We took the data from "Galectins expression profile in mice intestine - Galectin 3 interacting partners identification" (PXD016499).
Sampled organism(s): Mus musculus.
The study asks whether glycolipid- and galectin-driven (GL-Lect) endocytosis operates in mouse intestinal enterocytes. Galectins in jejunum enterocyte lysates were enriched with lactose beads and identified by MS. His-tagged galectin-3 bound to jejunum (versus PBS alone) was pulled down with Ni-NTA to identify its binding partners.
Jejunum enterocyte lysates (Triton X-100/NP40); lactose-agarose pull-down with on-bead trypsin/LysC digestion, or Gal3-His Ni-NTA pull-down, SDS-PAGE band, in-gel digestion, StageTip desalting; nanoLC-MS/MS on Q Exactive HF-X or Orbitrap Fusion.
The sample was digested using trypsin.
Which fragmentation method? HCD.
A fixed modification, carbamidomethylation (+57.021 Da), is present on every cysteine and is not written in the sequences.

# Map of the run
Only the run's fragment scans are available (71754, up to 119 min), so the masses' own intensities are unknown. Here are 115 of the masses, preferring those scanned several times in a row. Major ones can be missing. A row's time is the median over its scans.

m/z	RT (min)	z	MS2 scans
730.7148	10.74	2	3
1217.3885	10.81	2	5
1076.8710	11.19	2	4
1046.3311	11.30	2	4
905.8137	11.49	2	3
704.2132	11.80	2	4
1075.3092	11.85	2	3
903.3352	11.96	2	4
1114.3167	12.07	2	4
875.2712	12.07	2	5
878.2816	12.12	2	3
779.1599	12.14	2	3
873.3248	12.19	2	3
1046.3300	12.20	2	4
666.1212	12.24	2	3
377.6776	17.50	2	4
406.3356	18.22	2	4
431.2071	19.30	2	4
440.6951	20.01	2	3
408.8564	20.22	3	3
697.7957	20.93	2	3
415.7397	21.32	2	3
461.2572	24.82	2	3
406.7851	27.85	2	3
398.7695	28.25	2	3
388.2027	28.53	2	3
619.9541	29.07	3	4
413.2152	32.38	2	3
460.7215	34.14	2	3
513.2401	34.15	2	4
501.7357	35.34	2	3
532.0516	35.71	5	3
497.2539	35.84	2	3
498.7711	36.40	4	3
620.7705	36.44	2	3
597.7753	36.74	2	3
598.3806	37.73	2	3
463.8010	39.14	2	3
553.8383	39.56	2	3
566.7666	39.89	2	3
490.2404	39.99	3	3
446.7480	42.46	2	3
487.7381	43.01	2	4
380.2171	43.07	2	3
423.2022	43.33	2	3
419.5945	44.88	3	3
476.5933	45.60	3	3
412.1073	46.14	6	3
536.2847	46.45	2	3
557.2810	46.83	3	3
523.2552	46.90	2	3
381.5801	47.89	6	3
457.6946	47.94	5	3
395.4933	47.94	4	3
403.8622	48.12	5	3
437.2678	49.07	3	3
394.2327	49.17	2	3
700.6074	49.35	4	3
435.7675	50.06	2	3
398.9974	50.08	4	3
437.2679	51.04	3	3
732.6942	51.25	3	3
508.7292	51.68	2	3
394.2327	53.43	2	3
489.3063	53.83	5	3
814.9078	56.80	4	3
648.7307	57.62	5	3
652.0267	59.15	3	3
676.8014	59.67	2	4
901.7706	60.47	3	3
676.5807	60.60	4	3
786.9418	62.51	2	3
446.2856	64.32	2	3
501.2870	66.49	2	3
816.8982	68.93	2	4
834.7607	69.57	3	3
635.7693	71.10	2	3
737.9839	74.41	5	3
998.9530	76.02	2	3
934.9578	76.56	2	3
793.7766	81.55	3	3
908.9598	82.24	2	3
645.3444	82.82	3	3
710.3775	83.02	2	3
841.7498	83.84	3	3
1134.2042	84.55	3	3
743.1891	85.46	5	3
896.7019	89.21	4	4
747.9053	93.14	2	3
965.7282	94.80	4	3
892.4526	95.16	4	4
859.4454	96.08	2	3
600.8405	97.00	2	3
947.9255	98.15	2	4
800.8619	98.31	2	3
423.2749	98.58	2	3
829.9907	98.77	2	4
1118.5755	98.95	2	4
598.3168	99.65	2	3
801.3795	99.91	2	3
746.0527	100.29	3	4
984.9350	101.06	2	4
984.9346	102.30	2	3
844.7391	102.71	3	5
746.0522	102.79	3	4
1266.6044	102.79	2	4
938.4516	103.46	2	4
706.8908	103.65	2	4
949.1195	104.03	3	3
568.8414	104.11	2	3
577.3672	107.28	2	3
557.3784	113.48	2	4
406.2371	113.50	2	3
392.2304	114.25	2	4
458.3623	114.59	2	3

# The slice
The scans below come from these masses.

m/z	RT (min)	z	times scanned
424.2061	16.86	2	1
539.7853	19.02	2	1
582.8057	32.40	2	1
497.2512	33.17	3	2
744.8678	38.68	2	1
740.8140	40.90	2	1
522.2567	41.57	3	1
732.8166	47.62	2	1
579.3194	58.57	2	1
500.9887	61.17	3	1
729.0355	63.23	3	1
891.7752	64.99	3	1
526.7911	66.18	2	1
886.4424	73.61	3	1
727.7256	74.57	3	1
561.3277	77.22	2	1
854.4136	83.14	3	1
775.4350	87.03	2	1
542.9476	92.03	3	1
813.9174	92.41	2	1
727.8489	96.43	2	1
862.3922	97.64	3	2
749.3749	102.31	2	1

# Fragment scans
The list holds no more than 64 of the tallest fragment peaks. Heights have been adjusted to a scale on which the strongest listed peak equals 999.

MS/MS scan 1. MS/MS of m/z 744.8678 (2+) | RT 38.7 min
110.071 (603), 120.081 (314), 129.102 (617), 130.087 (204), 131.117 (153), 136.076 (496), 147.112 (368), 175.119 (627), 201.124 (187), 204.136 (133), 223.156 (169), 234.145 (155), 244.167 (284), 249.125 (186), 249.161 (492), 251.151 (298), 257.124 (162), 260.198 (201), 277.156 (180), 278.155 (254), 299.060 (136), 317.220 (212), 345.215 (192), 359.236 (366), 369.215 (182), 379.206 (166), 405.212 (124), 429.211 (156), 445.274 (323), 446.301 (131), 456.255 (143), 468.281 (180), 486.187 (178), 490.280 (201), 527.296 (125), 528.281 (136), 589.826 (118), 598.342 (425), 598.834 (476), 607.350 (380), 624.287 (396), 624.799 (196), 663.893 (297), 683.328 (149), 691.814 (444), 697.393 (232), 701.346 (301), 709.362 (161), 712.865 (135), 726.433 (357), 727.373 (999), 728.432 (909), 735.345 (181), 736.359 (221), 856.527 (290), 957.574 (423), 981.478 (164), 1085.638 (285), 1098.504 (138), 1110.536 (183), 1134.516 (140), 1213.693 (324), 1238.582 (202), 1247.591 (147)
Annotated peaks: 110.07: H immonium, 120.08: F immonium, 129.10: y(1)-H2O, 130.09: y(1)-NH3, 147.11: y(1), 278.16: y(2), 379.21: b(3), 624.29: y(10)^2, 736.36: parent-NH3^2, 981.48: y(8), 1098.50: b(9), 1110.54: y(9), 1247.59: y(10)
Interpretation: LQHENTFNNIMK - 99%
Likely also present: YIQQTKPLTLER (2+, m/z 745.42): 175.12: y(1), 277.16: b(2), 405.21: b(3), 728.43: y(6), 856.53: y(7), 957.57: y(8), 1085.64: y(9), 1213.69: y(10)

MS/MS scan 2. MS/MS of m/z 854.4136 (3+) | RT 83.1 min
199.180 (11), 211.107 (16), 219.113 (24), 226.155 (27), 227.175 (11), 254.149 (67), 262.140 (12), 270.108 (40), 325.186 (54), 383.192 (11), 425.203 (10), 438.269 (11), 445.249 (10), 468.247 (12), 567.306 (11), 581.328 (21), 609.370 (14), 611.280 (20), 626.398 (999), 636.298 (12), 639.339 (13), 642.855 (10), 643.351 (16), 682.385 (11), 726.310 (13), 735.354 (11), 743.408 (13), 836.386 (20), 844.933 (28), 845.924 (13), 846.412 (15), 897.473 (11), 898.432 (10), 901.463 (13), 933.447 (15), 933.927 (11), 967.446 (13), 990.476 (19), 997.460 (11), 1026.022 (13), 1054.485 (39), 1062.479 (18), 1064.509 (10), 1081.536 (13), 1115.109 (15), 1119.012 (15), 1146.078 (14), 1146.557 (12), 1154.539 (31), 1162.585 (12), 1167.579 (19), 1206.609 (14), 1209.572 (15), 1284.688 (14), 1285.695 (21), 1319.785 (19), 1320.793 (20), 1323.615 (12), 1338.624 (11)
Annotated peaks: 226.16: a(2), 254.15: b(2), 262.14: y(2), 325.19: b(3), 425.20: y(3), 438.27: b(4), 567.31: b(5), 611.28: y(4), 726.31: y(5), 845.92: b(15)-NH3^2, 933.45: y(15)^2, 967.45: y(7), 1062.48: y(17)^2, 1119.01: y(18)^2, 1154.54: y(19)^2, 1209.57: y(9), 1338.62: y(10)
Interpretation: (+26.02)-VQALEEANNDLENKIQDWYDK - 85%; else other - 15%

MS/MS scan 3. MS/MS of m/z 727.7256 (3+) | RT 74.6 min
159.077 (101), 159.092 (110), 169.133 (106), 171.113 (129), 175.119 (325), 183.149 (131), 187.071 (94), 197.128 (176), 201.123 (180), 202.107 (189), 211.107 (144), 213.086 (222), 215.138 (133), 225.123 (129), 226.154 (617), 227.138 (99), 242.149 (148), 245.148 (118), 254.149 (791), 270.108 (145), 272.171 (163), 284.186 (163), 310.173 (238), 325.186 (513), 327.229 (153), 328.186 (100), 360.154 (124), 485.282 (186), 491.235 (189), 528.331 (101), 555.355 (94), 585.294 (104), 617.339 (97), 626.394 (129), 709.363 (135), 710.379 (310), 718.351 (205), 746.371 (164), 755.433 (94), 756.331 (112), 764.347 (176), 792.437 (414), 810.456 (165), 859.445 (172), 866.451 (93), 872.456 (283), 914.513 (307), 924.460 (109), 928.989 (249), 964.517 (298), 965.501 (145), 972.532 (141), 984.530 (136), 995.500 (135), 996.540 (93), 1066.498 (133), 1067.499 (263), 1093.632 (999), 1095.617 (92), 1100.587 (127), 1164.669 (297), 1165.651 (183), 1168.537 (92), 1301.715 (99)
Annotated peaks: 171.11: internal AV, 175.12: y(1), 226.15: a(2), 242.15: internal LQ, 254.15: b(2), 272.17: y(2), 325.19: b(3), 491.24: internal PANHA, 555.36: y(5), 626.39: y(6), 755.43: y(7), 792.44: y(15)^2, 872.46: y(16)^2, 928.99: y(17)^2, 964.52: y(18)^2, 995.50: b(19)-NH3^2, 1093.63: y(10), 1164.67: y(11), 1168.54: b(11)-NH3, 1301.72: y(12)
Interpretation: (+26.02)-NLALCPANHAPLQEAAVIPR - 80%; else other - 20%

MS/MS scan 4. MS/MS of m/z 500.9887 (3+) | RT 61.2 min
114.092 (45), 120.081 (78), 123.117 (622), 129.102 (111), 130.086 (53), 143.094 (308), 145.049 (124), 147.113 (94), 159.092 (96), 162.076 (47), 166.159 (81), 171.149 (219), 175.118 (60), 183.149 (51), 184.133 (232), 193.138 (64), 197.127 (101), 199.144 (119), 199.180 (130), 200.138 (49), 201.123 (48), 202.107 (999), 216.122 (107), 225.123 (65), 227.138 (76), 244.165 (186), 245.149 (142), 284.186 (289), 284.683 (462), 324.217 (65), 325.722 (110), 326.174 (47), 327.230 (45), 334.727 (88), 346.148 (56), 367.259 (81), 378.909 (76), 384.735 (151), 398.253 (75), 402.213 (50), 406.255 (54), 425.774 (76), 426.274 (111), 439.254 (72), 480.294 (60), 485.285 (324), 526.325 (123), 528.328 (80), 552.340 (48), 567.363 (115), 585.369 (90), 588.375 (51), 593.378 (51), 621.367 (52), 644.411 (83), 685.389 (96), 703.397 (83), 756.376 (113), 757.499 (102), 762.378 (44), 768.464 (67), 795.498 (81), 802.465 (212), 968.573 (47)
Annotated peaks: 129.10: y(1)-H2O, 130.09: y(1)-NH3, 147.11: y(1), 199.18: a(2), 227.14: y(2)-NH3, 244.17: y(2), 398.25: y(7)^2, 593.38: b(5), 795.50: y(7)
Interpretation: IIKTHLPIDLLPK - 90%

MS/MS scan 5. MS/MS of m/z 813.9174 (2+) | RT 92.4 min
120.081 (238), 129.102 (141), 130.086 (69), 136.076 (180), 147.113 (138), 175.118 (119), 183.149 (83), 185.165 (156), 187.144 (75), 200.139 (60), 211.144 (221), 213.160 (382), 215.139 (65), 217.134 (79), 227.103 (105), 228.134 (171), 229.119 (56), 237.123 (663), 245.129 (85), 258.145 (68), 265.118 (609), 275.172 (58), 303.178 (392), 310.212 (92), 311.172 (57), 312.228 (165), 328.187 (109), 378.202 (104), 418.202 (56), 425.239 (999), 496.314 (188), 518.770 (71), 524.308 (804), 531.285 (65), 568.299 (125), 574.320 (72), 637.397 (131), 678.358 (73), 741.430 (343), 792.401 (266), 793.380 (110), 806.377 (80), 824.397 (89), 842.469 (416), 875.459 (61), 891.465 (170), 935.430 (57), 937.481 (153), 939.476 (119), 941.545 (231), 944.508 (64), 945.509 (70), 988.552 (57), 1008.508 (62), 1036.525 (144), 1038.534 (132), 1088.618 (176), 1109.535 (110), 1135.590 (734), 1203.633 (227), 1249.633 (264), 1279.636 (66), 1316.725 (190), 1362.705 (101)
Annotated peaks: 120.08: F immonium, 136.08: Y immonium, 175.12: y(1), 237.12: a(2), 265.12: b(2), 303.18: y(2), 378.20: b(3), 418.20: y(3), 531.29: y(4), 568.30: y(9)^2, 678.36: y(5), 792.40: y(6), 891.47: y(7), 1038.53: y(8), 1135.59: y(9), 1249.63: y(10), 1362.71: y(11)
Interpretation: TYINPFVNFLDQR - 99%

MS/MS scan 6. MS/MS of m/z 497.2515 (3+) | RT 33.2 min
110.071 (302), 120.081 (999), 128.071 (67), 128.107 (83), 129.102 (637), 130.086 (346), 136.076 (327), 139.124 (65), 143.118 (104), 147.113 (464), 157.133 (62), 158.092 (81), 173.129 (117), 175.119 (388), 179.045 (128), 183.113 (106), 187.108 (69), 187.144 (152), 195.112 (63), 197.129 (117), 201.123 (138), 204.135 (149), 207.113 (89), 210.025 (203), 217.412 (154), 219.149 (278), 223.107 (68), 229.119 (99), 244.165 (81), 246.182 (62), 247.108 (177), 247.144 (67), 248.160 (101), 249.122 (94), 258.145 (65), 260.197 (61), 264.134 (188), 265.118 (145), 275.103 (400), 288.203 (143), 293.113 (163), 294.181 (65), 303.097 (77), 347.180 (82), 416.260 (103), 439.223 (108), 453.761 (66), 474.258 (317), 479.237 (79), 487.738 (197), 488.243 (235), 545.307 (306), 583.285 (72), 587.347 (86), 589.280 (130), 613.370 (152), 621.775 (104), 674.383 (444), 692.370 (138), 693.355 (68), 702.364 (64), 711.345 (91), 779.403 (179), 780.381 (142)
Annotated peaks: 110.07: H immonium, 120.08: F immonium, 158.09: y(1)-NH3, 175.12: y(1), 187.14: a(2), 197.13: b(2)-H2O, 288.20: y(2), 416.26: y(3), 439.22: b(4), 545.31: y(4), 583.29: b(6), 692.37: y(5), 711.35: b(7), 779.40: y(6)
Interpretation: TIHSSGQSFEQLR - 99%

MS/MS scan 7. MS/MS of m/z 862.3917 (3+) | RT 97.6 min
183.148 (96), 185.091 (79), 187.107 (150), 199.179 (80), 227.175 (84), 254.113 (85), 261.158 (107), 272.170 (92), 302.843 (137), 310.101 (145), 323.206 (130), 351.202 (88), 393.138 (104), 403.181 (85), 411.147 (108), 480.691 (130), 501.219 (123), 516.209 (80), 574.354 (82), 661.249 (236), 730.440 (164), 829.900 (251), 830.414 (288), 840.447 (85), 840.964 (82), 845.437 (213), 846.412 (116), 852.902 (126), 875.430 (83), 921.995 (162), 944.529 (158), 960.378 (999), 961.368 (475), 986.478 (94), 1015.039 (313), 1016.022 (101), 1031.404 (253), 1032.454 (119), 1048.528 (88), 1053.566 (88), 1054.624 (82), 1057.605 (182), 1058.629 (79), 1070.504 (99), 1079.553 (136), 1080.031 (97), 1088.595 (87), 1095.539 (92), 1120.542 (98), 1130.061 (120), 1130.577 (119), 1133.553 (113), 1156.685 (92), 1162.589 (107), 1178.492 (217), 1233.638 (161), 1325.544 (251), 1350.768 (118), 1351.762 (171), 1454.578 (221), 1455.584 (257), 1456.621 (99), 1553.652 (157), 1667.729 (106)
Annotated peaks: 187.11: b(2), 403.18: b(4), 480.69: y(7)^2, 501.22: y(4), 516.21: y(8)^2, 661.25: y(5), 960.38: y(7), 1031.40: y(8), 1178.49: y(9), 1325.54: y(10), 1454.58: y(11), 1455.58: y(11)+i, 1553.65: y(12)
Interpretation: VSDTGSAGLMLVEFFAPW(+15.99)CGHCK - 35%; else other - 65%

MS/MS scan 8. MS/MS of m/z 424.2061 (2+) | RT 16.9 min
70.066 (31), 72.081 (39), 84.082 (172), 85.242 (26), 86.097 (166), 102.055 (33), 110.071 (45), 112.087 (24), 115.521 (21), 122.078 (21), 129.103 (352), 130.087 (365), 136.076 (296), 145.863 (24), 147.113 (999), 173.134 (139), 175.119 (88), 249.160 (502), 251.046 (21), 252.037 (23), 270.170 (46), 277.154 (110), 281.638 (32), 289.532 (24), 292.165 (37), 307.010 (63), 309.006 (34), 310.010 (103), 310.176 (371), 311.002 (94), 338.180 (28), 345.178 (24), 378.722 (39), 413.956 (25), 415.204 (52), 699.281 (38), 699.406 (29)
Annotated peaks: nothing assigned
Interpretation: not identified

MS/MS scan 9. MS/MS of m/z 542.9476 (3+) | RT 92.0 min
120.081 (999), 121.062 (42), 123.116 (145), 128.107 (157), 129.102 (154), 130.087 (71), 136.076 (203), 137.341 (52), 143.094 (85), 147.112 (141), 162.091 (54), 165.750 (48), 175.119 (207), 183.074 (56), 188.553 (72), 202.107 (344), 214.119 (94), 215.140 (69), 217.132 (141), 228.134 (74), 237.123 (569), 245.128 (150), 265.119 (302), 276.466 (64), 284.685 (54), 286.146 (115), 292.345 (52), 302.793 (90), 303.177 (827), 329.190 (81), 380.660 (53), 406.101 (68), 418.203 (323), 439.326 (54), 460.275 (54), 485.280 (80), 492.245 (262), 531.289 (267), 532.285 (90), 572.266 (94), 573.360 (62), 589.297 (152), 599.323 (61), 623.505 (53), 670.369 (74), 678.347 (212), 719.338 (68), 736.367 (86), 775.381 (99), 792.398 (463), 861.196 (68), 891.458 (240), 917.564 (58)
The same neutral mass as scan 5, in a different charge state and at about the same time. Shared peaks include that scan's b(2), y(1), y(2), y(3), y(4), y(5), y(6) and y(7).
Annotated peaks: 120.08: F immonium, 136.08: Y immonium, 175.12: y(1), 214.12: internal VN, 217.13: internal PF-CO, 228.13: internal IN, 237.12: a(2), 245.13: internal PF, 265.12: b(2), 303.18: y(2), 418.20: y(3), 492.25: b(4), 531.29: y(4), 572.27: b(5)-NH3, 589.30: b(5), 678.35: y(5), 719.34: b(6)-NH3, 736.37: b(6), 775.38: y(6)-NH3, 792.40: y(6), 891.46: y(7)
Interpretation: TYINPFVNFLDQR - 99%

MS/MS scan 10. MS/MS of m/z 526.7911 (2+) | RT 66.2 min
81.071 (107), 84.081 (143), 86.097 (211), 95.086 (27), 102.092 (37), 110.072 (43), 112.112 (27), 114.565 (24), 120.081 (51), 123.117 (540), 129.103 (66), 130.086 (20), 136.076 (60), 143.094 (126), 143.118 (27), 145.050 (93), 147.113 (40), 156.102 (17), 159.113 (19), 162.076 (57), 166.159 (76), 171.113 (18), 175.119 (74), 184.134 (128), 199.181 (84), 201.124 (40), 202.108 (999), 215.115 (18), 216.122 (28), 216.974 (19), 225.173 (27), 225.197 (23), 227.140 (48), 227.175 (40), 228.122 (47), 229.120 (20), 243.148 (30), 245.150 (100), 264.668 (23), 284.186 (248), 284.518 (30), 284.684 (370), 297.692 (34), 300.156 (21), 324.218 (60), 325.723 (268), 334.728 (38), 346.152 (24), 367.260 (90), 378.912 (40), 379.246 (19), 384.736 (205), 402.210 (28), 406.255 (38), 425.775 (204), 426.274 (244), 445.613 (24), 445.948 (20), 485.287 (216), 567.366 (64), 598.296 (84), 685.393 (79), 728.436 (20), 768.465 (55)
Annotated peaks: nothing assigned
Interpretation: none found

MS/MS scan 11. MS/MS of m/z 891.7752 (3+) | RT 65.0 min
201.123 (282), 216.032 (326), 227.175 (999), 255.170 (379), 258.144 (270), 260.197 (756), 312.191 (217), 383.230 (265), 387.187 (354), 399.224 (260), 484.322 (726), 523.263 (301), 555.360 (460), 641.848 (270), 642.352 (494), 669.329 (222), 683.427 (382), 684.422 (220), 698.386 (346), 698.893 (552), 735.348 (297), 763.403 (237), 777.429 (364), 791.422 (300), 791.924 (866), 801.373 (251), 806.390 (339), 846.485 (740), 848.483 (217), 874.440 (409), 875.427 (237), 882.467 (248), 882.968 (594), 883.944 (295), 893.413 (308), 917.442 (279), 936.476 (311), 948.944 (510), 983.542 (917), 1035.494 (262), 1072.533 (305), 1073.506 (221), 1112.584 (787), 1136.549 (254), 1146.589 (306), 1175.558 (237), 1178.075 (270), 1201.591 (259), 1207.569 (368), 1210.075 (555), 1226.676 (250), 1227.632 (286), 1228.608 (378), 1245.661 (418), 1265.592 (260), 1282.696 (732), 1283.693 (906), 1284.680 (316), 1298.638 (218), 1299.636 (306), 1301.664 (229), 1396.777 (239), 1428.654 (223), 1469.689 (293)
Annotated peaks: nothing assigned
Interpretation: no peptide assigned

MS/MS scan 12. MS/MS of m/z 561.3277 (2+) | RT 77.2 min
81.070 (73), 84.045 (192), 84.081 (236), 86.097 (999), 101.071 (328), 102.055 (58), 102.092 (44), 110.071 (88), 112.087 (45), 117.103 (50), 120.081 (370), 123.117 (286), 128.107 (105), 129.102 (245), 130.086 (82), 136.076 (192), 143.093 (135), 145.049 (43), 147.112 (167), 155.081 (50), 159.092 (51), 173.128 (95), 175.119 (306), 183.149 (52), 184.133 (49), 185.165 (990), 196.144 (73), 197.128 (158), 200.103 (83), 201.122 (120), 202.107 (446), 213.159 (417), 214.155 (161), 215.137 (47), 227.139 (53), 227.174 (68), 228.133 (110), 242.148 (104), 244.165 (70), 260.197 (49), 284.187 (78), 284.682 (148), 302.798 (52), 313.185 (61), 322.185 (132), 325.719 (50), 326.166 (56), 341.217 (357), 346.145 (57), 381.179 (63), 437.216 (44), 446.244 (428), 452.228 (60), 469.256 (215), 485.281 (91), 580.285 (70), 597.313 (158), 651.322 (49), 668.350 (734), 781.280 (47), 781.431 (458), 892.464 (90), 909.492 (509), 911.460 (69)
Annotated peaks: 84.05: Q-NH3 immonium, 86.10: L/I immonium, 101.07: Q immonium, 112.09: R-NH3 immonium, 120.08: F immonium, 175.12: y(1), 185.17: a(2), 200.10: internal AQ, 213.16: b(2), 214.16: internal QI-CO, 228.13: internal VQ, 242.15: internal QI, 313.19: internal QIA, 322.19: y(2), 326.17: y(5)-NH3^2, 341.22: b(3), 452.23: y(3)-NH3, 469.26: y(3), 580.29: y(4)-NH3, 597.31: y(4), 651.32: y(5)-NH3, 668.35: y(5), 781.43: y(6), 892.46: y(7)-NH3, 909.49: y(7)
Interpretation: LVQIAQFFR - 99%

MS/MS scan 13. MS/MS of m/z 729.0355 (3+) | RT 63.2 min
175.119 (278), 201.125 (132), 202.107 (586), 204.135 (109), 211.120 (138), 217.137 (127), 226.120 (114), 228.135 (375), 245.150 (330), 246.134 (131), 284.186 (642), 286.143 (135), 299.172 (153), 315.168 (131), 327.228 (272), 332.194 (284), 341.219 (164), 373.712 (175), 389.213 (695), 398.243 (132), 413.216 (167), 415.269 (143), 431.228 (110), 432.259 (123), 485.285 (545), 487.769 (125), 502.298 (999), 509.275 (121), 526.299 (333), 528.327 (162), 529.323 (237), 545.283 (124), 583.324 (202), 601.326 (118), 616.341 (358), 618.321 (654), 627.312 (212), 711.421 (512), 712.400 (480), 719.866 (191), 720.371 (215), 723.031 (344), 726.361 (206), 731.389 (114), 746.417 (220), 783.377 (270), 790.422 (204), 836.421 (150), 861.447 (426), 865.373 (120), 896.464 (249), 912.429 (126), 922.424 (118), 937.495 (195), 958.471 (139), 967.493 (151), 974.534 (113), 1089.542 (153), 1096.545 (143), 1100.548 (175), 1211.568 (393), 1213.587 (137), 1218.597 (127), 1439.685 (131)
Annotated peaks: nothing assigned
Interpretation: no peptide assigned

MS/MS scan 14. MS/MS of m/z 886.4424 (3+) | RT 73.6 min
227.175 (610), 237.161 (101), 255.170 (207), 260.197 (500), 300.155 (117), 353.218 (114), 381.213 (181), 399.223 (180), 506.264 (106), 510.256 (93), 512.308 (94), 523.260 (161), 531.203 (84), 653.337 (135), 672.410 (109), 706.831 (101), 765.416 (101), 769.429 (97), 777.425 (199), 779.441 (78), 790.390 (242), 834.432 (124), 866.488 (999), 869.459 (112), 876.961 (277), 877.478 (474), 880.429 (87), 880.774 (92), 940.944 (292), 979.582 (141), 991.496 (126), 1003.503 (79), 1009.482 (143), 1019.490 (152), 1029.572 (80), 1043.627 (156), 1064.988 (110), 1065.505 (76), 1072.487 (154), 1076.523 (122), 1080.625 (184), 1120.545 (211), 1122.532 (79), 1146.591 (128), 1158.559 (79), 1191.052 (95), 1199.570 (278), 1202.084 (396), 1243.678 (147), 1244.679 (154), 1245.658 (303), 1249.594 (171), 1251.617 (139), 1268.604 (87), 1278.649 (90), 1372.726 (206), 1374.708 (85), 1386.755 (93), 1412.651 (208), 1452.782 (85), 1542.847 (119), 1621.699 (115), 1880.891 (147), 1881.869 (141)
Annotated peaks: 227.18: a(2), 237.16: b(2)-H2O, 255.17: b(2), 260.20: y(2), 381.21: b(4)-H2O, 399.22: b(4), 506.26: y(4), 510.26: y(8)^2, 512.31: b(5), 531.20: internal HFMD, 653.34: y(5), 706.83: y(11)^2, 777.43: b(7), 790.39: y(6), 880.43: parent-H2O^3, 880.77: parent-NH3^3, 940.94: y(17)^2, 1009.48: y(18)^2, 1019.49: y(8), 1064.99: y(19)-NH3^2, 1076.52: b(20)^2, 1120.55: y(9), 1146.59: b(12), 1158.56: y(21)^2, 1191.05: b(22)-NH3^2, 1199.57: b(22)^2, 1202.08: y(22)^2, 1245.66: b(13), 1249.59: y(10), 1251.62: y(23)^2, 1412.65: y(11), 1880.89: y(17)
Interpretation: (+42.01)-LVSGIQHPGSAGVYETTQHFMDIK - 75%; else other - 25%

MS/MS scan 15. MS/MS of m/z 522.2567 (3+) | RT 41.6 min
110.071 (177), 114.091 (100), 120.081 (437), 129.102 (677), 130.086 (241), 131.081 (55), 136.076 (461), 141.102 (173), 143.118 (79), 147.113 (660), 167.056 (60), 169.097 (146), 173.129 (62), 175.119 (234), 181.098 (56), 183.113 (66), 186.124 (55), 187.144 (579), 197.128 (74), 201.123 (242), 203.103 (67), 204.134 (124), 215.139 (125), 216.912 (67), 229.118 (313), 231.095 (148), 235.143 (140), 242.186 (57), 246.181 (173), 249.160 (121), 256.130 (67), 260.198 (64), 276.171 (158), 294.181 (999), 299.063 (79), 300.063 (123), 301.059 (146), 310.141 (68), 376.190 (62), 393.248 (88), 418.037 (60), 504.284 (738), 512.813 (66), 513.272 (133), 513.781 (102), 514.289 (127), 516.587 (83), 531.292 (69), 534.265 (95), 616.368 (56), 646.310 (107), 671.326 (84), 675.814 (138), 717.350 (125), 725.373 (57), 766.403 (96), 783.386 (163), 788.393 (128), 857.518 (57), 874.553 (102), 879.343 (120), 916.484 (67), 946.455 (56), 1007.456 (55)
Annotated peaks: 129.10: y(1)-H2O, 130.09: y(1)-NH3, 147.11: y(1), 186.12: y(2)-H2O, 187.14: a(2), 197.13: b(2)-H2O, 204.13: y(2), 215.14: b(2), 675.81: y(12)^2, 879.34: y(8)
Interpretation: TLTELKDDMNAEGK - 90%

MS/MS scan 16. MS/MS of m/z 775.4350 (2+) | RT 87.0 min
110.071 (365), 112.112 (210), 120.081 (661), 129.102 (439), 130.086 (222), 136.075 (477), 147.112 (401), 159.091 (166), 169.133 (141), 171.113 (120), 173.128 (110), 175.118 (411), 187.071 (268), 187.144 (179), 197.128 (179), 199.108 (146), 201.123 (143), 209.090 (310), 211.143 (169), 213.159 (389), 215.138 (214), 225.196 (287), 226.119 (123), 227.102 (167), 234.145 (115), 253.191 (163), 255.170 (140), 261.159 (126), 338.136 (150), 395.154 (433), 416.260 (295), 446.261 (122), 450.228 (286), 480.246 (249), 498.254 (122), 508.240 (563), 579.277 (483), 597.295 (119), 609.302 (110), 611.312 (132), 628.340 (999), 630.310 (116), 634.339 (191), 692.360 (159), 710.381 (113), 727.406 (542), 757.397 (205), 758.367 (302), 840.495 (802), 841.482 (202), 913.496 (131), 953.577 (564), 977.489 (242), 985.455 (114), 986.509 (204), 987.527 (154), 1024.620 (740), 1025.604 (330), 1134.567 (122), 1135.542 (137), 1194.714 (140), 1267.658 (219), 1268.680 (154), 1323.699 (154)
Annotated peaks: 169.13: internal VP-CO, 171.11: internal GL, 175.12: y(1), 187.07: internal EG, 197.13: internal VP, 199.11: a(2), 209.09: b(2)-H2O, 213.16: internal LV, 227.10: b(2), 338.14: b(3)-H2O, 395.15: b(4)-H2O, 416.26: y(3), 508.24: b(5)-H2O, 579.28: b(6)-H2O, 597.30: b(6), 611.31: y(5)-NH3, 628.34: y(5), 692.36: b(7)-H2O, 710.38: b(7), 727.41: y(6), 840.50: y(7), 953.58: y(8), 1024.62: y(9), 1194.71: y(11)
Interpretation: EPEGLALLVPDIQR - 99%

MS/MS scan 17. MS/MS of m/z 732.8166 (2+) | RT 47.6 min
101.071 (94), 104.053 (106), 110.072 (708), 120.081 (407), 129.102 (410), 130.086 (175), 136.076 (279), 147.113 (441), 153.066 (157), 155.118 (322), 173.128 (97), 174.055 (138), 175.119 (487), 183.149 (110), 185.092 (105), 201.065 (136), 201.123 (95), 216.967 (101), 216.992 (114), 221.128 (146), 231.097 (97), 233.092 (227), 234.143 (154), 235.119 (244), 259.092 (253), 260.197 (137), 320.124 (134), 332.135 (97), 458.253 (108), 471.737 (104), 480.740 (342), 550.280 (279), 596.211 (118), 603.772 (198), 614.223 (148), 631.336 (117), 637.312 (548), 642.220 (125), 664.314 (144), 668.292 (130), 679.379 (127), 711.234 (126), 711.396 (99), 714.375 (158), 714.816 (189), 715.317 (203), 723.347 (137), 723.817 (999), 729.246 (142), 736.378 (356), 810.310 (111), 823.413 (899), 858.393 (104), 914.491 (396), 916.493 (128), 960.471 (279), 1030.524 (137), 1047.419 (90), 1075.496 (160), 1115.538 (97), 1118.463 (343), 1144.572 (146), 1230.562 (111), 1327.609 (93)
Annotated peaks: 104.05: M immonium, 110.07: H immonium, 120.08: F immonium, 175.12: y(1), 185.09: internal SP, 231.10: a(2), 259.09: b(2), 471.74: y(8)-H2O^2, 480.74: y(8)^2, 550.28: y(4), 603.77: y(10)^2, 614.22: a(5), 637.31: y(5), 642.22: b(5), 668.29: y(11)^2, 711.23: b(6)-H2O, 723.82: parent-H2O^2, 729.25: b(6), 736.38: y(6), 810.31: b(7)-H2O, 823.41: y(7), 960.47: y(8), 1075.50: y(9)
Interpretation: EEMDHSVSPFMR - 99%

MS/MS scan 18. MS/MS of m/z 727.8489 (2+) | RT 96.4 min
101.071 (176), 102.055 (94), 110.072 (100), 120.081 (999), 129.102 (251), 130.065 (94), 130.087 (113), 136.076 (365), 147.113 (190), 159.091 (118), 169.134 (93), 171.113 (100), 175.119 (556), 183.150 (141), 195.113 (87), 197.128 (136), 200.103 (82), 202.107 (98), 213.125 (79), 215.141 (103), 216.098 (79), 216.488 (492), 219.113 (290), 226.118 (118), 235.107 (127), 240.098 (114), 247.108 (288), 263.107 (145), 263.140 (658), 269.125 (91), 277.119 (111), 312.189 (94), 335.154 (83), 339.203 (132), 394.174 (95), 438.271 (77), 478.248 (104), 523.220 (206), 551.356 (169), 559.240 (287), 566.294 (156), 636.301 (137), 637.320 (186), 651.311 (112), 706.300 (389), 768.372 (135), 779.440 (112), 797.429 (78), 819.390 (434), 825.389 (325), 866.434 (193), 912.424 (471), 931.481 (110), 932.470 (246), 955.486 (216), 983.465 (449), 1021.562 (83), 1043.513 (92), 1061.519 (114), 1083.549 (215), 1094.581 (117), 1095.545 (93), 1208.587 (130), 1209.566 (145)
Annotated peaks: 102.06: E immonium, 110.07: H immonium, 120.08: F immonium, 175.12: y(1), 219.11: a(2), 247.11: b(2), 335.15: y(2), 394.17: b(3), 523.22: b(4), 559.24: y(4), 636.30: b(5), 706.30: y(5), 819.39: y(6), 932.47: y(7), 1043.51: y(8)-H2O, 1061.52: y(8), 1208.59: y(9)
Interpretation: (+42.01)-GFFELLFSHCR - 85%; else other - 15%

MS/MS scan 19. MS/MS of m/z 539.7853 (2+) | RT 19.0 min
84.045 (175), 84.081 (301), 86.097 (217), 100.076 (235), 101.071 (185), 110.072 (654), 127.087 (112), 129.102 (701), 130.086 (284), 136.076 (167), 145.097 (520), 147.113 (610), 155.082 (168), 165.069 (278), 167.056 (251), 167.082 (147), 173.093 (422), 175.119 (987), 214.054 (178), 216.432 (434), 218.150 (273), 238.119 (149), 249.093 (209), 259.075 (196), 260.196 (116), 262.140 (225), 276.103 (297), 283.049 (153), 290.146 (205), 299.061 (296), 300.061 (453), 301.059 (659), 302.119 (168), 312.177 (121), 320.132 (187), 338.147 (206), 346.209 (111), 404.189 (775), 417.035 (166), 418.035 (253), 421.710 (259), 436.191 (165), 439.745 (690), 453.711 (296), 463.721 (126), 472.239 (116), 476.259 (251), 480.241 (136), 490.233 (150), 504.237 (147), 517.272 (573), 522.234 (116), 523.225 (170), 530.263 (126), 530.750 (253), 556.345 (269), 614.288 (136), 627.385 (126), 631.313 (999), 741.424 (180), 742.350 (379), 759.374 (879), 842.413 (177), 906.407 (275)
Annotated peaks: 84.05: E-H2O immonium, 84.08: K-NH3 immonium, 86.10: L/I immonium, 101.07: Q immonium, 110.07: H immonium, 129.10: y(1)-H2O, 130.09: y(1)-NH3, 147.11: y(1), 173.09: a(2), 218.15: y(2), 320.13: b(3)-H2O, 338.15: b(3), 346.21: y(3), 439.75: y(8)^2, 523.23: b(5), 556.35: y(5), 627.39: y(6), 741.42: y(7)
Interpretation: AEHNAPLQAK - 99%
Likely also present: ATM(+15.99)QNLNDR (2+, m/z 539.75): 175.12: y(1), 290.15: y(2), 404.19: y(3), 517.27: y(4), 631.31: y(5), 759.37: y(6), 906.41: y(7)

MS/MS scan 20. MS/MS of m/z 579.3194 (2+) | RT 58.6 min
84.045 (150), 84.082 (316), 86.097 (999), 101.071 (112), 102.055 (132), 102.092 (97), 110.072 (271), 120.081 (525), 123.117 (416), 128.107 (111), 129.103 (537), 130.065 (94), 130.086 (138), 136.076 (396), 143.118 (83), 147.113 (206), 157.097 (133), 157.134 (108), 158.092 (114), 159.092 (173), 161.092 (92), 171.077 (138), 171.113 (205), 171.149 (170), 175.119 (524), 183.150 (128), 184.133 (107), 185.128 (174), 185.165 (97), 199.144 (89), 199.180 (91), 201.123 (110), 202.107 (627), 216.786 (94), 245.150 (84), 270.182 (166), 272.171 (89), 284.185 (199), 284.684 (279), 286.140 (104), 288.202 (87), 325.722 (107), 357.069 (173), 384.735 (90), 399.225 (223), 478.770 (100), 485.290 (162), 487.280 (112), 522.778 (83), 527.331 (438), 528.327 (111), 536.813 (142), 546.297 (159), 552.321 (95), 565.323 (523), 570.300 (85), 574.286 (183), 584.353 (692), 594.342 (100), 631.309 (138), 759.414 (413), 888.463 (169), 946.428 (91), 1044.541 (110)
Annotated peaks: 84.05: E-H2O immonium, 84.08: K-NH3 immonium, 86.10: L/I immonium, 101.07: Q immonium, 102.06: E immonium, 129.10: a(2), 157.10: b(2), 158.09: y(1)-NH3, 175.12: y(1), 270.18: b(3), 272.17: y(2), 399.23: b(4), 631.31: y(6), 759.41: y(7), 888.46: y(8)
Interpretation: GVIEKSSQGPR - 99%

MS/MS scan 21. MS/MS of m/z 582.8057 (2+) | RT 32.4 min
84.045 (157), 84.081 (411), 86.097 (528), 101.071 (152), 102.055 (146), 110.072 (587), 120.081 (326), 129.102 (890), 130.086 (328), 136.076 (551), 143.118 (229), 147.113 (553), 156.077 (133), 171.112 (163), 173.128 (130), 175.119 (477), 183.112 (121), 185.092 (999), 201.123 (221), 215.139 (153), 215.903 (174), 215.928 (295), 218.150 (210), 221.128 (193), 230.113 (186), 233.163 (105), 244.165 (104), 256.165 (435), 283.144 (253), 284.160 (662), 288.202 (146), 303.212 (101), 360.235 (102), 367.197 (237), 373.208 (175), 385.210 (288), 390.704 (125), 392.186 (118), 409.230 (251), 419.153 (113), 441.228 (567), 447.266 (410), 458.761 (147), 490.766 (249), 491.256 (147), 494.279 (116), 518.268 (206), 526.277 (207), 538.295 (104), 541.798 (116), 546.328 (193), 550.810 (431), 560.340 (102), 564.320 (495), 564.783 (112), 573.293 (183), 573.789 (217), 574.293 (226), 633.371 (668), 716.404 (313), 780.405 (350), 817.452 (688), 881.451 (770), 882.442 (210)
Annotated peaks: 84.08: K-NH3 immonium, 129.10: y(1)-H2O, 130.09: y(1)-NH3, 143.12: internal AV-CO, 147.11: y(1), 171.11: internal AV, 173.13: internal VT-CO, 183.11: internal VT-H2O, 185.09: b(2), 201.12: internal VT, 256.17: a(3), 284.16: b(3), 303.21: y(2), 360.24: y(3), 367.20: b(4)-H2O, 385.21: b(4), 390.70: y(7)^2, 409.23: y(8)-CH4SO^2, 441.23: y(8)^2, 447.27: y(4), 458.76: y(9)-CH4SO^2, 490.77: y(9)^2, 494.28: y(10)-CH4SO^2, 526.28: y(10)^2, 546.33: y(5), 550.81: parent-CH4SO^2, 574.29: parent-NH3^2, 633.37: y(6), 716.40: y(7)-CH4SO, 780.41: y(7), 817.45: y(8)-CH4SO, 881.45: y(8)
Interpretation: (+42.01)-AAVTM(+15.99)SVSGRK - 99%

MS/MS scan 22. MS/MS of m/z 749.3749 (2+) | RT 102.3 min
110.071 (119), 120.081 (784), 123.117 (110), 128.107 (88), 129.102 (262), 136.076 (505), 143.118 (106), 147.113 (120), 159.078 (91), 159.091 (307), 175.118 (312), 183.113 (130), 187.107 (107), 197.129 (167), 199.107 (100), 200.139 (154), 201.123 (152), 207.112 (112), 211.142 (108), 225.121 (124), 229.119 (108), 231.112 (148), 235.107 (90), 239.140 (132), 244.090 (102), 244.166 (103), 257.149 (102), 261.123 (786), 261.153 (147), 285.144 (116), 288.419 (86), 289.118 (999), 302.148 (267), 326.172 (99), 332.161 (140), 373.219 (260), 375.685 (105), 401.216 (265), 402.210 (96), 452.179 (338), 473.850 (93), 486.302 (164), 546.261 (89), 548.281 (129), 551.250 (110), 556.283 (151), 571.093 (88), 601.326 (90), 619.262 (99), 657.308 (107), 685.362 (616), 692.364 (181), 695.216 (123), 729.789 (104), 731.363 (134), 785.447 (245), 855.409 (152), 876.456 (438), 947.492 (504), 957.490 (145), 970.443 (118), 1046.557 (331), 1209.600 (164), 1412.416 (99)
Annotated peaks: 120.08: F immonium, 136.08: Y immonium, 175.12: y(1), 199.11: internal PT, 201.12: internal DL-CO, 211.14: internal LP, 229.12: internal DL, 244.09: internal QD, 261.12: a(2), 289.12: b(2), 326.17: internal DLP, 373.22: y(3), 452.18: b(3), 486.30: y(4), 551.25: b(4), 601.33: y(5), 876.46: y(7), 947.49: y(8), 1046.56: y(9)
Interpretation: (+26.02)-DFYVAFQDLPTR - 75%; else other - 25%

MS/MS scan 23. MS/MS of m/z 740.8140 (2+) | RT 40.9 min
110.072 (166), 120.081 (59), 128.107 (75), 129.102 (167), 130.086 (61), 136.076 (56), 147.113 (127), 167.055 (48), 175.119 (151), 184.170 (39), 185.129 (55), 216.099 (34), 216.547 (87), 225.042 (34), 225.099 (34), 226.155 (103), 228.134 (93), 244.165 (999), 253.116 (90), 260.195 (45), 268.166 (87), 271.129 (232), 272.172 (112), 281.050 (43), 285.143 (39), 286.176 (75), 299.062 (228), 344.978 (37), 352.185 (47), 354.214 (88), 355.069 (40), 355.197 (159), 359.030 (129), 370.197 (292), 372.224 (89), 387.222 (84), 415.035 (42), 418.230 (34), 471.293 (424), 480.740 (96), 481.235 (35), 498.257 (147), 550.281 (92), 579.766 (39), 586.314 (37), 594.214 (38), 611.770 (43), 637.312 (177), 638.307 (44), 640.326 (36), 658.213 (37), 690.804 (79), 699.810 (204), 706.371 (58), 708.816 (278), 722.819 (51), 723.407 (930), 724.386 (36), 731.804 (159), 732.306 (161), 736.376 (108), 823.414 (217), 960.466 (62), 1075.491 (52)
Compared with scan 17, the neutral mass is about 15.99 Da heavier. Recurring here: that scan's y(1), y(4), y(5), y(6), y(7), y(8), y(8)^2 and y(9). Shifted by that mass, divided by the ion's charge: scan 17's b(5) to 658.21, y(10)^2 to 611.77.
Annotated peaks: 110.07: H immonium, 120.08: F immonium, 175.12: y(1), 480.74: y(8)^2, 550.28: y(4), 594.21: b(5)-CH4SO, 611.77: y(10)^2, 637.31: y(5), 658.21: b(5), 708.82: parent-CH4SO^2, 731.80: parent-H2O^2, 732.31: parent-NH3^2, 736.38: y(6), 823.41: y(7), 960.47: y(8), 1075.49: y(9)
Interpretation: EEM(+15.99)DHSVSPFMR - 99%

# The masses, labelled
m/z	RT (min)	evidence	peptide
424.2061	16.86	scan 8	unassigned
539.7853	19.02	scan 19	AEHNAPLQAK
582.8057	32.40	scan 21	(+42.01)-AAVTM(+15.99)SVSGRK
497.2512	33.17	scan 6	TIHSSGQSFEQLR
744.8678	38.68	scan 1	LQHENTFNNIMK
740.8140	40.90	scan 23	EEM(+15.99)DHSVSPFMR
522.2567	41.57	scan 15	TLTELKDDMNAEGK
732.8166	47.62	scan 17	EEMDHSVSPFMR
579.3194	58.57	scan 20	GVIEKSSQGPR
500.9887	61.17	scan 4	IIKTHLPIDLLPK
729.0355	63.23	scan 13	unassigned
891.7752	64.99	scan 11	unassigned
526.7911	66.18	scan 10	unassigned
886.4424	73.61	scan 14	(+42.01)-LVSGIQHPGSAGVYETTQHFMDIK (uncertain)
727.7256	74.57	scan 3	(+26.02)-NLALCPANHAPLQEAAVIPR (uncertain)
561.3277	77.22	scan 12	LVQIAQFFR
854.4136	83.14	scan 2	(+26.02)-VQALEEANNDLENKIQDWYDK
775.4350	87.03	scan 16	EPEGLALLVPDIQR
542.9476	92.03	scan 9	TYINPFVNFLDQR
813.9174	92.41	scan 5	TYINPFVNFLDQR
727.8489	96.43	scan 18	(+42.01)-GFFELLFSHCR
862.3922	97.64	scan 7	VSDTGSAGLMLVEFFAPW(+15.99)CGHCK (only a guess)
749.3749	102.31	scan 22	(+26.02)-DFYVAFQDLPTR (uncertain)